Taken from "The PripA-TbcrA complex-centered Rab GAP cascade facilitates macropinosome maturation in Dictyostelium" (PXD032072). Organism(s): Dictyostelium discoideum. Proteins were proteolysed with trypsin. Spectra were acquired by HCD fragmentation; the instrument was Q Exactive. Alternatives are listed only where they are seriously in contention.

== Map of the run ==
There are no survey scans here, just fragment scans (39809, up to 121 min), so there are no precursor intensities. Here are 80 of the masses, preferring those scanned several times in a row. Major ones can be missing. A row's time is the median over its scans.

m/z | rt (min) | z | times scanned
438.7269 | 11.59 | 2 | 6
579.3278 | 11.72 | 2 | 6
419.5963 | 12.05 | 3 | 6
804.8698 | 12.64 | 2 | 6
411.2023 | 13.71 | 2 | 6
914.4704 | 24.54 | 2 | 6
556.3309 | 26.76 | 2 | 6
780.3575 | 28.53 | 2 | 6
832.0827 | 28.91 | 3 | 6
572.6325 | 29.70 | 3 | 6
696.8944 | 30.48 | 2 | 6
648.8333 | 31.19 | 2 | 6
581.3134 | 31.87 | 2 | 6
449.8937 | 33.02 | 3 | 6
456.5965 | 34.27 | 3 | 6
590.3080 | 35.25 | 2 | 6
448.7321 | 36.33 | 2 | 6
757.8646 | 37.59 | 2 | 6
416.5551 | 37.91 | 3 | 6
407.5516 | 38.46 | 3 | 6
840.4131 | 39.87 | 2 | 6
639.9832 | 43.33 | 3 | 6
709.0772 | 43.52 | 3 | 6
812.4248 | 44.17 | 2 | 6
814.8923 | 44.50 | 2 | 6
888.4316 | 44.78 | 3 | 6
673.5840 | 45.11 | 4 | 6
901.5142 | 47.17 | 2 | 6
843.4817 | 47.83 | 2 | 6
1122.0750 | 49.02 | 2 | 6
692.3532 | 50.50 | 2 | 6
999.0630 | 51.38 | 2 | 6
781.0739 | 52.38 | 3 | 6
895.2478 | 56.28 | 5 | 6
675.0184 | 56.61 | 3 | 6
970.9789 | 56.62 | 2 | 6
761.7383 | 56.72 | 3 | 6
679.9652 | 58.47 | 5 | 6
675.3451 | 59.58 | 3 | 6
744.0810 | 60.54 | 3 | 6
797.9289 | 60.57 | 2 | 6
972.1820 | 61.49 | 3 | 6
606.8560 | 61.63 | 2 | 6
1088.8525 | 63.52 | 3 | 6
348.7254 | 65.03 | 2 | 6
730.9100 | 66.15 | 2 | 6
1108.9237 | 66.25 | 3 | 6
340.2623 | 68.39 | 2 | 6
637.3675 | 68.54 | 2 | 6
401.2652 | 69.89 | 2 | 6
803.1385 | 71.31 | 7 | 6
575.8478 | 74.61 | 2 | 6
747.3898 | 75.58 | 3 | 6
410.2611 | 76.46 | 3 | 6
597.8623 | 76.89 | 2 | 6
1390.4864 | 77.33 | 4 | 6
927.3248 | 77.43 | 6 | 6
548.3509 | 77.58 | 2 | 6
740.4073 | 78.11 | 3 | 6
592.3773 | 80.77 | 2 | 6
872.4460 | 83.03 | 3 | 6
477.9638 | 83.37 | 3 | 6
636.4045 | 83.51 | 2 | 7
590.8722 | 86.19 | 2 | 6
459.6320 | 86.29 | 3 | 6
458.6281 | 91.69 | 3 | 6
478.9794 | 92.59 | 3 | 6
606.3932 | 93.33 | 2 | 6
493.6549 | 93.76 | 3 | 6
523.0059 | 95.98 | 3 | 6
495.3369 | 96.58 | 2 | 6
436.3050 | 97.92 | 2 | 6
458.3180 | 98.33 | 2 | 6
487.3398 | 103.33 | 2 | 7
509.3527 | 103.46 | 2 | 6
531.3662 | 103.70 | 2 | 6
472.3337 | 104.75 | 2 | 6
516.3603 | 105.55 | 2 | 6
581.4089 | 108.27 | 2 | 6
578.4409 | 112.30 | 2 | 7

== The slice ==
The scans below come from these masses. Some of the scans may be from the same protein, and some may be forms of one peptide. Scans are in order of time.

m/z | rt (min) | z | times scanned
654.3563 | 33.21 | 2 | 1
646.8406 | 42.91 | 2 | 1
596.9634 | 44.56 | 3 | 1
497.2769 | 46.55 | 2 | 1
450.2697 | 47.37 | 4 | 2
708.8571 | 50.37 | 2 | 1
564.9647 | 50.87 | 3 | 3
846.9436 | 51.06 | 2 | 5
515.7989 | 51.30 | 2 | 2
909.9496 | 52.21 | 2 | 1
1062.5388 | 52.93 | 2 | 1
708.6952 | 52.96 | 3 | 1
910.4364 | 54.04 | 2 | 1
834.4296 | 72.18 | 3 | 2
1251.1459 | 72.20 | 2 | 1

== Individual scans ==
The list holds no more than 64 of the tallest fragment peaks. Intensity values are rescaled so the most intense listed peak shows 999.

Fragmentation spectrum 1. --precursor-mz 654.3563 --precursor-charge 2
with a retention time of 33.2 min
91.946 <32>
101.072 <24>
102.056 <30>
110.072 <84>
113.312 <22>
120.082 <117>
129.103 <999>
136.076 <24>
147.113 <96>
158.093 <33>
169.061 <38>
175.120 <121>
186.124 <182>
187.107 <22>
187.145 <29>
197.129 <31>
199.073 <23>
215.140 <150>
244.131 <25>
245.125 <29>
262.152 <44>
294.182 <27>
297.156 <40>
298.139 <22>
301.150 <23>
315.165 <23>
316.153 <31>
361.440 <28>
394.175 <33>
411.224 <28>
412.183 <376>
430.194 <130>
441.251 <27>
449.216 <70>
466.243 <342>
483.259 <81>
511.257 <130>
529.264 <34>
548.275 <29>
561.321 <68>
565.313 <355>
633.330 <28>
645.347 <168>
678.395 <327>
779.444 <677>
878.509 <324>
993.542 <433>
Peptide candidates: {"EGKDVTIVGFSR": 0.99}
From: Pyruvate dehydrogenase E1 component subunit beta, mitochondrial (pdhB, Q86HX0)
Annotated peaks:
102.056 a1+
120.082 imm. F
158.093 y1-NH3+
169.061 b2-H2O+
175.120 y1+
186.124 int(GK)
187.145 int(TI-CO)
197.129 int(TI-H2O)
215.140 int(TI)
244.131 int(KD)
245.125 y2-NH3+
262.152 y2+
297.156 b3-H2O+
298.139 b3-NH3+
301.150 int(GKD)
315.165 b3+
316.153 int(DVT)
412.183 b4-H2O+
430.194 b4+
449.216 y4-NH3+
466.243 y4+
511.257 b5-H2O+
529.264 b5+
561.321 y10++
565.313 y5+
645.347 precursor-H2O++
678.395 y6+
779.444 y7+
878.509 y8+
993.542 y9+

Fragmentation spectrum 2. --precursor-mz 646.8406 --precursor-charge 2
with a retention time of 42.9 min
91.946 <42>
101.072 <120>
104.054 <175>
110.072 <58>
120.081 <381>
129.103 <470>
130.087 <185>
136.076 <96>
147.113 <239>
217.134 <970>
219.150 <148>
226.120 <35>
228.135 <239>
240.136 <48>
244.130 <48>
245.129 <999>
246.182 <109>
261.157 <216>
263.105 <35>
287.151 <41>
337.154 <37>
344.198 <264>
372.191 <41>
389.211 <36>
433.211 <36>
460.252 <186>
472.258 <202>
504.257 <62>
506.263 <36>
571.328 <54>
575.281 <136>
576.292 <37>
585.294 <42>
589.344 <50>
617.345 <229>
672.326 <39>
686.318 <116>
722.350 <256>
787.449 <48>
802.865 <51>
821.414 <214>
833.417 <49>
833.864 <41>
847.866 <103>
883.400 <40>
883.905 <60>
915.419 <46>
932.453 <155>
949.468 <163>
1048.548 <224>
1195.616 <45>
Peptide candidates: {"PFVQVFDAQNK": 0.99}
From: Large ribosomal subunit protein uL4 (rpl4, Q54Z69)
Annotated peaks:
101.072 imm. Q
120.081 imm. F
129.103 y1-H2O+
130.087 y1-NH3+
147.113 y1+
217.134 a2+
228.135 int(VQ)
244.130 y2-NH3+
245.129 b2+
261.157 y2+
263.105 int(FD)
344.198 b3+
372.191 y3-NH3+
389.211 y3+
433.211 int(VFDA)
460.252 y4+
472.258 b4+
571.328 b5+
575.281 y5+
722.350 y6+
821.414 y7+
833.417 b7+
932.453 y8-NH3+
949.468 y8+
1048.548 y9+
1195.616 y10+

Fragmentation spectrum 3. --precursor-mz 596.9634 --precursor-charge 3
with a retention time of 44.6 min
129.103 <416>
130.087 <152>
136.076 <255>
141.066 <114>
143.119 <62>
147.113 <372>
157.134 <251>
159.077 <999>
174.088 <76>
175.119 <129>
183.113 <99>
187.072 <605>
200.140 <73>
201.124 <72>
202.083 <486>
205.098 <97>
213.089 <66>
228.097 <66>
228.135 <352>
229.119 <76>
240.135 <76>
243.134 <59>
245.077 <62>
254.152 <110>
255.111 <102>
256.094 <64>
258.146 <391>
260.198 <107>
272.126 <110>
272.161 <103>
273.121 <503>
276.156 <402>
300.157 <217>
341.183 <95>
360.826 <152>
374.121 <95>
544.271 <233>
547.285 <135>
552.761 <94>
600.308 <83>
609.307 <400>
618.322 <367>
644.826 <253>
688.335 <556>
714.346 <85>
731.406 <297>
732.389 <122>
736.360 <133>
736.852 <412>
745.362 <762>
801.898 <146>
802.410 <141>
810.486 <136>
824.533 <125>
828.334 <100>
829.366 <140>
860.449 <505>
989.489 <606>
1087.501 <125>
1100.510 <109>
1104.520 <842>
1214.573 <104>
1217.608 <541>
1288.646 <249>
Peptide candidates: {"DAINSALDEELARDEK": 0.99}
From: Pyruvate dehydrogenase E1 component subunit beta, mitochondrial (pdhB, Q86HX0)
Annotated peaks:
129.103 y1-H2O+
130.087 y1-NH3+
147.113 y1+
159.077 a2+
174.088 int(NS-CO)
187.072 b2+
200.140 int(IN-CO)
201.124 int(LD-CO)
202.083 int(NS)
228.135 int(IN)
229.119 int(LD)
243.134 int(EL)
245.077 int(DE)
255.111 int(NSA-H2O)
258.146 y2-H2O+
272.161 a3+
273.121 int(NSA)
276.156 y2+
300.157 b3+
374.121 int(DEE)
547.285 y4+
552.761 y9++
600.308 y5-H2O+
609.307 y10++
618.322 y5+
644.826 y11++
688.335 y12++
731.406 y6+
736.360 y13-H2O++
736.852 y13-NH3++
745.362 y13++
801.898 y14++
860.449 y7+
989.489 y8+
1087.501 y9-NH3+
1104.520 y9+
1217.608 y10+
1288.646 y11+

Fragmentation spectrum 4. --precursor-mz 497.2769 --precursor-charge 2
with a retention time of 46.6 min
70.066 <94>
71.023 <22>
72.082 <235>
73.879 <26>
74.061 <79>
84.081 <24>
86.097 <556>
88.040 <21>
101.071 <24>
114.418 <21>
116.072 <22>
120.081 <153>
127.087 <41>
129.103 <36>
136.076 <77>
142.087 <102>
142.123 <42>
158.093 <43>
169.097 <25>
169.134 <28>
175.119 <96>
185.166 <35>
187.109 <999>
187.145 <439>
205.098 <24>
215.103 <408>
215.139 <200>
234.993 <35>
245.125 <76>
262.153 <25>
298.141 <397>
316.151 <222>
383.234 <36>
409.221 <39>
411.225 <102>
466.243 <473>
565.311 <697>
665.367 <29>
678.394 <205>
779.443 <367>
Compared with scan 1, the neutral mass is about 314.16 Da lighter. Shared peaks include that scan's y1+, y2+, y4+, y5+, y6+ and y7+. Shifted by that mass: scan 1's b5+ to 215.103 (b2+ here).
Peptide candidates: {"DVTIVGFSR": 0.99}
From: Pyruvate dehydrogenase E1 component subunit beta, mitochondrial (pdhB, Q86HX0)
Annotated peaks:
72.082 imm. V
74.061 imm. T
86.097 imm. L/I
88.040 a1+
120.081 imm. F
158.093 y1-NH3+
175.119 y1+
187.109 a2+
187.145 int(TI-CO)
205.098 int(GF)
215.103 b2+
215.139 int(TI)
245.125 y2-NH3+
262.153 y2+
298.141 b3-H2O+
316.151 b3+
409.221 y3+
411.225 b4-H2O+
466.243 y4+
565.311 y5+
678.394 y6+
779.443 y7+

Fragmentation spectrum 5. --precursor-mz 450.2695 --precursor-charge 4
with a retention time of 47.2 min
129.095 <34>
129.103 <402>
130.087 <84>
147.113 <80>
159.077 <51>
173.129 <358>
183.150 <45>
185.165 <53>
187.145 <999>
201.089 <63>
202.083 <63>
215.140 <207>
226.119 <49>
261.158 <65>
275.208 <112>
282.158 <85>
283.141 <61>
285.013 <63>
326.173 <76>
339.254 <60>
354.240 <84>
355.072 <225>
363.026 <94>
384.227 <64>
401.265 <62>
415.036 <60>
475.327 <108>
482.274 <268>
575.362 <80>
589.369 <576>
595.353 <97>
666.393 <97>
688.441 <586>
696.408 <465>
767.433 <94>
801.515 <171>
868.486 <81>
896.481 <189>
Peptide candidates: {"TIRPIDAETIVNSLKK": 0.99}
From: Pyruvate dehydrogenase E1 component subunit beta, mitochondrial (pdhB, Q86HX0)
Annotated peaks:
129.103 y1-H2O+
130.087 y1-NH3+
147.113 y1+
187.145 a2+
201.089 int(AE)
202.083 int(NS)
215.140 b2+
275.208 y2+
326.173 int(PID)
384.227 b7++
401.265 y7++
475.327 y4+
482.274 int(RPID)
589.369 y5+
688.441 y6+
696.408 b6+
767.433 b7+
801.515 y7+
896.481 b8+

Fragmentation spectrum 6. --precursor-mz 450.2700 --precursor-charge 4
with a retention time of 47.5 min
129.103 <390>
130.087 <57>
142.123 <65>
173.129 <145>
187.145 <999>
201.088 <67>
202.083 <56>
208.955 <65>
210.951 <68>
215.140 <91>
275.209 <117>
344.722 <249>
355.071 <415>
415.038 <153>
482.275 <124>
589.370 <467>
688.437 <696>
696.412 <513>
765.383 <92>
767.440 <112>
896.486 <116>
Same precursor as scan 5 and at about the same time. The peaks in common include that scan's b2+, b6+, b7+, b8+, y2+, y5+ and y6+.
Peptide candidates: {"TIRPIDAETIVNSLKK": 0.90}
From: Pyruvate dehydrogenase E1 component subunit beta, mitochondrial (pdhB, Q86HX0)
Annotated peaks:
129.103 y1-H2O+
130.087 y1-NH3+
187.145 a2+
201.088 int(AE)
202.083 int(NS)
215.140 b2+
275.209 y2+
344.722 y6++
482.275 int(RPID)
589.370 y5+
688.437 y6+
696.412 b6+
767.440 b7+
896.486 b8+

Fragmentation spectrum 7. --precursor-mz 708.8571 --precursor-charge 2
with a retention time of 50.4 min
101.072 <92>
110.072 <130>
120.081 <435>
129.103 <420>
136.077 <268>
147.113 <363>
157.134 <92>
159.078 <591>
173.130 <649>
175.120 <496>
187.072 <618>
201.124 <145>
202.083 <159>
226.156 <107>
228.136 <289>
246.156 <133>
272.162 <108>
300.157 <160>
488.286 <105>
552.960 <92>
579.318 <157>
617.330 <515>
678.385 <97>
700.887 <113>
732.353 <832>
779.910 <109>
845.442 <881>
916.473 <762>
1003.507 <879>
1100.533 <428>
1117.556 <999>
Compared with scan 3, the neutral mass is about 372.17 Da lighter. The peaks in common include scan 3's b2+ and b3+. Shifted by that mass: that scan's y4+ to 175.120 (y1+ here), y5+ to 246.156 (y2+ here), y7+ to 488.286 (y4+ here), y8+ to 617.330 (y5+ here), y9+ to 732.353 (y6+ here).
Peptide candidates: {"DAINSALDEELAR": 0.99}
From: Pyruvate dehydrogenase E1 component subunit beta, mitochondrial (pdhB, Q86HX0)
Annotated peaks:
159.078 a2+
175.120 y1+
187.072 b2+
202.083 int(NS)
228.136 int(IN)
246.156 y2+
272.162 a3+
300.157 b3+
488.286 y4+
617.330 y5+
732.353 y6+
845.442 y7+
916.473 y8+
1003.507 y9+
1100.533 y10-NH3+
1117.556 y10+

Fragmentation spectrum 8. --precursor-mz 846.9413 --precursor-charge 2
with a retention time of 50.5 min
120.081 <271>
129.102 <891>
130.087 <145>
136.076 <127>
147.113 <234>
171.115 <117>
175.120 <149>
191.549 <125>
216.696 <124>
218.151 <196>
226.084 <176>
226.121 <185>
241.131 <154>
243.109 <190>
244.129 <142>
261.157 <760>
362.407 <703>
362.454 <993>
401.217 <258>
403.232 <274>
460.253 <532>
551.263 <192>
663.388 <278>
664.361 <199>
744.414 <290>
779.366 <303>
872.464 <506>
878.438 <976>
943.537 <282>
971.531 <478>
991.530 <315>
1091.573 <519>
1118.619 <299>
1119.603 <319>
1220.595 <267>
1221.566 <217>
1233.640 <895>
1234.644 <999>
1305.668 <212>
Against scan 2, the neutral mass is about 400.20 Da heavier. Recurring here: scan 2's y1+, y2+ and y4+. Shifted by that mass: scan 2's b3+ to 744.414 (b6+ here), b4+ to 872.464 (b7+ here), b5+ to 971.531 (b8+ here), b7+ to 1233.640 (b10+ here).
Peptide candidates: {"[+42.0106]-TTRPFVQVFDAQNK": 0.99}
From: Large ribosomal subunit protein uL4 (rpl4, Q54Z69)
Annotated peaks:
120.081 imm. F
129.102 y1-H2O+
130.087 y1-NH3+
147.113 y1+
244.129 y2-NH3+
261.157 y2+
401.217 b3+
460.253 y4+
744.414 b6+
872.464 b7+
943.537 a8+
971.531 b8+
1118.619 b9+
1233.640 b10+
1234.644 b10+ M+1

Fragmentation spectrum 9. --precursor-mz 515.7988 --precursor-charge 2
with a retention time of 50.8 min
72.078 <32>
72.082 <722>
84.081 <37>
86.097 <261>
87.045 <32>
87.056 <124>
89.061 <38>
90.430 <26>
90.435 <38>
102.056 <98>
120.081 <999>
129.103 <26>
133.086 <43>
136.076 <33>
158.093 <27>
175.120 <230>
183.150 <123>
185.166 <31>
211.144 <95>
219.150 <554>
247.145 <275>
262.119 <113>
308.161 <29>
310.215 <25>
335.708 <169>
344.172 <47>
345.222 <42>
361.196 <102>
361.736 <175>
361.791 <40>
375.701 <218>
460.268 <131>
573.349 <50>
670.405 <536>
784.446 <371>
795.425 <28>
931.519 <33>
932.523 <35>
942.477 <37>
Peptide candidates: {"VFNPIVWR": 0.99}
From: Pyruvate dehydrogenase E1 component subunit beta, mitochondrial (pdhB, Q86HX0)
Annotated peaks:
72.082 imm. V
86.097 imm. L/I
87.056 imm. N
120.081 imm. F
158.093 y1-NH3+
175.120 y1+
183.150 int(PI-CO)
211.144 int(PI)
219.150 a2+
247.145 b2+
262.119 int(FN)
310.215 int(PIV)
335.708 y5++
344.172 y2-NH3+
361.196 y2+
460.268 y3+
573.349 y4+
670.405 b6+
784.446 y6+
931.519 y7+
932.523 y7+ M+1

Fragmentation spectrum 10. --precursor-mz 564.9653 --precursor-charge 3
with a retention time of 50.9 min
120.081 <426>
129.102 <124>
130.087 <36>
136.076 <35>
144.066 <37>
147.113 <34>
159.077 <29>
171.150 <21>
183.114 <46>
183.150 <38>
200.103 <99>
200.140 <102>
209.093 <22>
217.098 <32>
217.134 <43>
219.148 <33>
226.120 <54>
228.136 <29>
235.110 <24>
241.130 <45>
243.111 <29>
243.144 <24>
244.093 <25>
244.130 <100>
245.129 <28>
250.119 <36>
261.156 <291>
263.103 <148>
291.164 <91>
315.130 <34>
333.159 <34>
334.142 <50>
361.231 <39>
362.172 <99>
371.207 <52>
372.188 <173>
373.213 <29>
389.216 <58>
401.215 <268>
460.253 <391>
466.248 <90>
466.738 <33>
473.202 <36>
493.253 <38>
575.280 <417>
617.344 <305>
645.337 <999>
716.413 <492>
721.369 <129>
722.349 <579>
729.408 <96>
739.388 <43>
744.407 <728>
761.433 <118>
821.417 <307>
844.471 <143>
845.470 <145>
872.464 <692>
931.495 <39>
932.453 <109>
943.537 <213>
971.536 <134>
Same neutral mass as scan 8, at another charge and at about the same time. The peaks in common include that scan's b3+, b6+, b7+, b8+, y1+, y2+ and y4+.
Peptide candidates: {"[+42.0106]-TTRPFVQVFDAQNK": 0.99}
From: Large ribosomal subunit protein uL4 (rpl4, Q54Z69)
Annotated peaks:
120.081 imm. F
129.102 y1-H2O+
130.087 y1-NH3+
144.066 b1+
147.113 y1+
200.103 int(AQ)
200.140 int(VQ-CO)
217.134 int(PF-CO)
228.136 int(VQ)
235.110 int(FD-CO)
243.111 int(QN)
243.144 y2-H2O+
244.130 y2-NH3+
245.129 int(PF)
261.156 y2+
263.103 int(FD)
315.130 int(DAQ)
334.142 int(FDA)
362.172 int(VFD)
371.207 y3-H2O+
372.188 y3-NH3+
389.216 y3+
401.215 b3+
460.253 y4+
575.280 y5+
617.344 a5+
645.337 b5+
716.413 a6+
722.349 y6+
744.407 b6+
821.417 y7+
844.471 a7+
845.470 a7+ M+1
872.464 b7+
932.453 y8-NH3+
943.537 a8+
971.536 b8+

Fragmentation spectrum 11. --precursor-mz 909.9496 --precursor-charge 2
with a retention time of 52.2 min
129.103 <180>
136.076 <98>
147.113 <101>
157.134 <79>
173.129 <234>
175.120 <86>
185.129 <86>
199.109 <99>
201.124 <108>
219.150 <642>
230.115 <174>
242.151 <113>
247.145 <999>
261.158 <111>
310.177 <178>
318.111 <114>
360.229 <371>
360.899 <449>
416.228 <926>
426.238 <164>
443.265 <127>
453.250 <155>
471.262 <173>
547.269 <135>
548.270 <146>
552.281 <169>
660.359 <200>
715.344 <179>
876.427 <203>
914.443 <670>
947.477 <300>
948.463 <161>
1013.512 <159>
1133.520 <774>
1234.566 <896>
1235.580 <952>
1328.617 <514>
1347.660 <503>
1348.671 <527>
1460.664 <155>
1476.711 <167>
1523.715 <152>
Peptide candidates: {"VFIMGEEVAQYNGAYK": 0.99}
From: Pyruvate dehydrogenase E1 component subunit beta, mitochondrial (pdhB, Q86HX0)
Annotated peaks:
129.103 y1-H2O+
136.076 imm. Y
147.113 y1+
219.150 a2+
247.145 b2+
310.177 y2+
318.111 int(MGE)
360.229 b3+
552.281 y5+
715.344 y6+
914.443 y8+
1013.512 y9+
1328.617 y12+

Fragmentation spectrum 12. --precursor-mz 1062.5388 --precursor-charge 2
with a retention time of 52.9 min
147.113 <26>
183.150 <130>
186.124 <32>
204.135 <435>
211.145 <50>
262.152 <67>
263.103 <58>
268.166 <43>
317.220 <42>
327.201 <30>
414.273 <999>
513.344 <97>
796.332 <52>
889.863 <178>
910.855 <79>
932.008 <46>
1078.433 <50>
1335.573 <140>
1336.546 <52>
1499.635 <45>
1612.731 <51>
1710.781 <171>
Peptide candidates: {"FDLSDQEQDKEYLVPIGK": 0.90}
From: Pyruvate dehydrogenase E1 component subunit beta, mitochondrial (pdhB, Q86HX0)
Annotated peaks:
147.113 y1+
183.150 int(PI-CO)
186.124 y2-H2O+
204.135 y2+
211.145 int(PI)
263.103 b2+
268.166 int(PIG)
317.220 y3+
414.273 y4+
513.344 y5+
1078.433 b9+
1335.573 b11+
1710.781 b14+

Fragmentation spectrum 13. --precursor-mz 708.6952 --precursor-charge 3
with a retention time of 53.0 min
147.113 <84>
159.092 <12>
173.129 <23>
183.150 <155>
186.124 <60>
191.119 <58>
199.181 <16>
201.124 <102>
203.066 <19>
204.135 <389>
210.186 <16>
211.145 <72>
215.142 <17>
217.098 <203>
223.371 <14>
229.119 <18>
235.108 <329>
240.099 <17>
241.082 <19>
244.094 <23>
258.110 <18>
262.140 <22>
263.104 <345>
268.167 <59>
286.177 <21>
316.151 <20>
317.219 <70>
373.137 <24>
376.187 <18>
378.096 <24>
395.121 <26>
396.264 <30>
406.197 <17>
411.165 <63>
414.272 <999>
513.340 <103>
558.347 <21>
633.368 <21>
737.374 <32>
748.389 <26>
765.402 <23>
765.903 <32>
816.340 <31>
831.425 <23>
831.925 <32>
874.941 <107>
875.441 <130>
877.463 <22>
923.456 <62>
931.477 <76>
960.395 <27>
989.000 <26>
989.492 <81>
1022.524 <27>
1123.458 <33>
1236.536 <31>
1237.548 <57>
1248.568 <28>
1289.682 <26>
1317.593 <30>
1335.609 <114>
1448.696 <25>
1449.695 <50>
Same neutral mass as scan 12, in a different charge state and at about the same time. Shared peaks include scan 12's b2+, y1+, y2+, y3+, y4+ and y5+.
Peptide candidates: {"FDLSDQEQDKEYLVPIGK": 0.99}
From: Pyruvate dehydrogenase E1 component subunit beta, mitochondrial (pdhB, Q86HX0)
Annotated peaks:
147.113 y1+
173.129 int(LS-CO)
183.150 int(PI-CO)
186.124 y2-H2O+
201.124 int(LS)
203.066 int(SD)
204.135 y2+
211.145 int(PI)
229.119 int(DL)
235.108 a2+
240.099 int(QE-H2O)
244.094 int(DQ)
258.110 int(QE)
263.104 b2+
268.167 int(PIG)
316.151 int(DLS)
317.219 y3+
373.137 int(DQE)
376.187 b3+
396.264 y4-H2O+
406.197 int(EYL)
414.272 y4+
513.340 y5+
765.402 y13-NH3++
765.903 y13-NH3++ M+1
831.425 y14++
831.925 y14++ M+1
874.941 y15++
875.441 y15++ M+1
931.477 y16++
989.000 y17++

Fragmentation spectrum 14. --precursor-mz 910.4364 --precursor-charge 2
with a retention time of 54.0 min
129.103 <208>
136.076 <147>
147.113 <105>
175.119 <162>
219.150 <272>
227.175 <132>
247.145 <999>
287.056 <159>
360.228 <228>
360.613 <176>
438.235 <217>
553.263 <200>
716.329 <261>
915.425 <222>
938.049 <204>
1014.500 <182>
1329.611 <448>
Relative to scan 11, this peptide measures about 0.97 Da heavier. Shared peaks include scan 11's b2+, b3+ and y1+. Shifted by that mass: that scan's y5+ to 553.263, y6+ to 716.329, y8+ to 915.425, y9+ to 1014.500, y12+ to 1329.611.
Peptide candidates: {"VFIMGEEVAQYN[+0.9840]GAYK": 0.99}
From: Pyruvate dehydrogenase E1 component subunit beta, mitochondrial (pdhB, Q86HX0)
Annotated peaks:
129.103 y1-H2O+
136.076 imm. Y
147.113 y1+
219.150 a2+
247.145 b2+
360.228 b3+
438.235 y4+
553.263 y5+
716.329 y6+
915.425 y8+
1014.500 y9+
1329.611 y12+

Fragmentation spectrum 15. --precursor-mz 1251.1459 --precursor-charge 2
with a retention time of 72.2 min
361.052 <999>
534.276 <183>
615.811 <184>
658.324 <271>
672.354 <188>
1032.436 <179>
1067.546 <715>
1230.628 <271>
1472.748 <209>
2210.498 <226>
Peptide candidates: {"SAIRDDNPVVYLESELLYNYK": 0.90}
From: Pyruvate dehydrogenase E1 component subunit beta, mitochondrial (pdhB, Q86HX0)
Annotated peaks:
534.276 b10++
615.811 b11++
658.324 b6+
672.354 b12++
1067.546 b10+
1230.628 b11+
1472.748 b13+

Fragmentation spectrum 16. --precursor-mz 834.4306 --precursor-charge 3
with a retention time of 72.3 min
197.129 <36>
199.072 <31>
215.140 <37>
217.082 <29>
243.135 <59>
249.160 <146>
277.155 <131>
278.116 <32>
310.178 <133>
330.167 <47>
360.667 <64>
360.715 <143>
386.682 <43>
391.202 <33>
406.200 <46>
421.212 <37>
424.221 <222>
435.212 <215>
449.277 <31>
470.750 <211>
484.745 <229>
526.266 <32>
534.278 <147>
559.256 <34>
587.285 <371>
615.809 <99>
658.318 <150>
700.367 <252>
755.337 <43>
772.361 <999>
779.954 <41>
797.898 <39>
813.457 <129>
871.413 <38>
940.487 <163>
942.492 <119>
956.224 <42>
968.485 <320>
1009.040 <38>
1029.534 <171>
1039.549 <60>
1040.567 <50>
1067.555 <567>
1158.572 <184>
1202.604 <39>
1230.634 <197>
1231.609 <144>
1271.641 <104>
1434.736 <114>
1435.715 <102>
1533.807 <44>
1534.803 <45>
Same neutral mass as scan 15, in a different charge state and at about the same time. Recurring here: scan 15's b6+, b10+, b10++, b11+ and b11++.
Peptide candidates: {"SAIRDDNPVVYLESELLYNYK": 0.99}
From: Pyruvate dehydrogenase E1 component subunit beta, mitochondrial (pdhB, Q86HX0)
Annotated peaks:
197.129 int(PV)
199.072 int(ES-H2O)
215.140 int(LE-CO)
217.082 int(ES)
243.135 int(LE)
249.160 int(YL-CO)
277.155 int(YL)
278.116 int(YN)
310.178 y2+
330.167 int(LES)
386.682 b7++
391.202 int(LYN)
406.200 int(YLE)
424.221 y3+
435.212 b8++
484.745 b9++
526.266 b5-NH3+
534.278 b10++
587.285 y4+
615.809 b11++
658.318 b6+
700.367 y5+
755.337 b7-NH3+
772.361 b7+
813.457 y6+
940.487 a9+
942.492 y7+
968.485 b9+
1029.534 y8+
1067.555 b10+
1158.572 y9+
1230.634 b11+
1271.641 y10+
1434.736 y11+
1533.807 y12+
1534.803 y12+ M+1

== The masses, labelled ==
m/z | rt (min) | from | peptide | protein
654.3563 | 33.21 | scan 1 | EGKDVTIVGFSR | pdhB
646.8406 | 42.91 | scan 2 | PFVQVFDAQNK | rpl4
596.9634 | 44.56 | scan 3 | DAINSALDEELARDEK | pdhB
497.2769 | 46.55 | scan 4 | DVTIVGFSR | pdhB
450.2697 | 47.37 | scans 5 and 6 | TIRPIDAETIVNSLKK | pdhB
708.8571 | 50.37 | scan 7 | DAINSALDEELAR | pdhB
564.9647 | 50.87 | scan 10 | [+42.0106]-TTRPFVQVFDAQNK | rpl4
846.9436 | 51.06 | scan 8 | [+42.0106]-TTRPFVQVFDAQNK | rpl4
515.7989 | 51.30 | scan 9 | VFNPIVWR | pdhB
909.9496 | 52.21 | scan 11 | VFIMGEEVAQYNGAYK | pdhB
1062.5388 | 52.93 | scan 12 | FDLSDQEQDKEYLVPIGK | pdhB
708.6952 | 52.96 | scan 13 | FDLSDQEQDKEYLVPIGK | pdhB
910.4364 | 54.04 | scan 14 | VFIMGEEVAQYN[+0.9840]GAYK | pdhB
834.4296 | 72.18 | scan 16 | SAIRDDNPVVYLESELLYNYK | pdhB
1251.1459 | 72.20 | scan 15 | SAIRDDNPVVYLESELLYNYK | pdhB

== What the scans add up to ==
- Scans 1, 3, 4, 5, 6, 7, 9, 11, 12, 13, 14, 15 and 16: 9 peptides of Pyruvate dehydrogenase E1 component subunit beta, mitochondrial (pdhB, Q86HX0). These scans cover residues 33-64, 134-141, 185-223, 229-240 and 266-281 of its 356 residues.
- Scans 2, 8 and 10: 2 peptides of Large ribosomal subunit protein uL4 (rpl4, Q54Z69). These scans cover residues 2-15 of its 369 residues.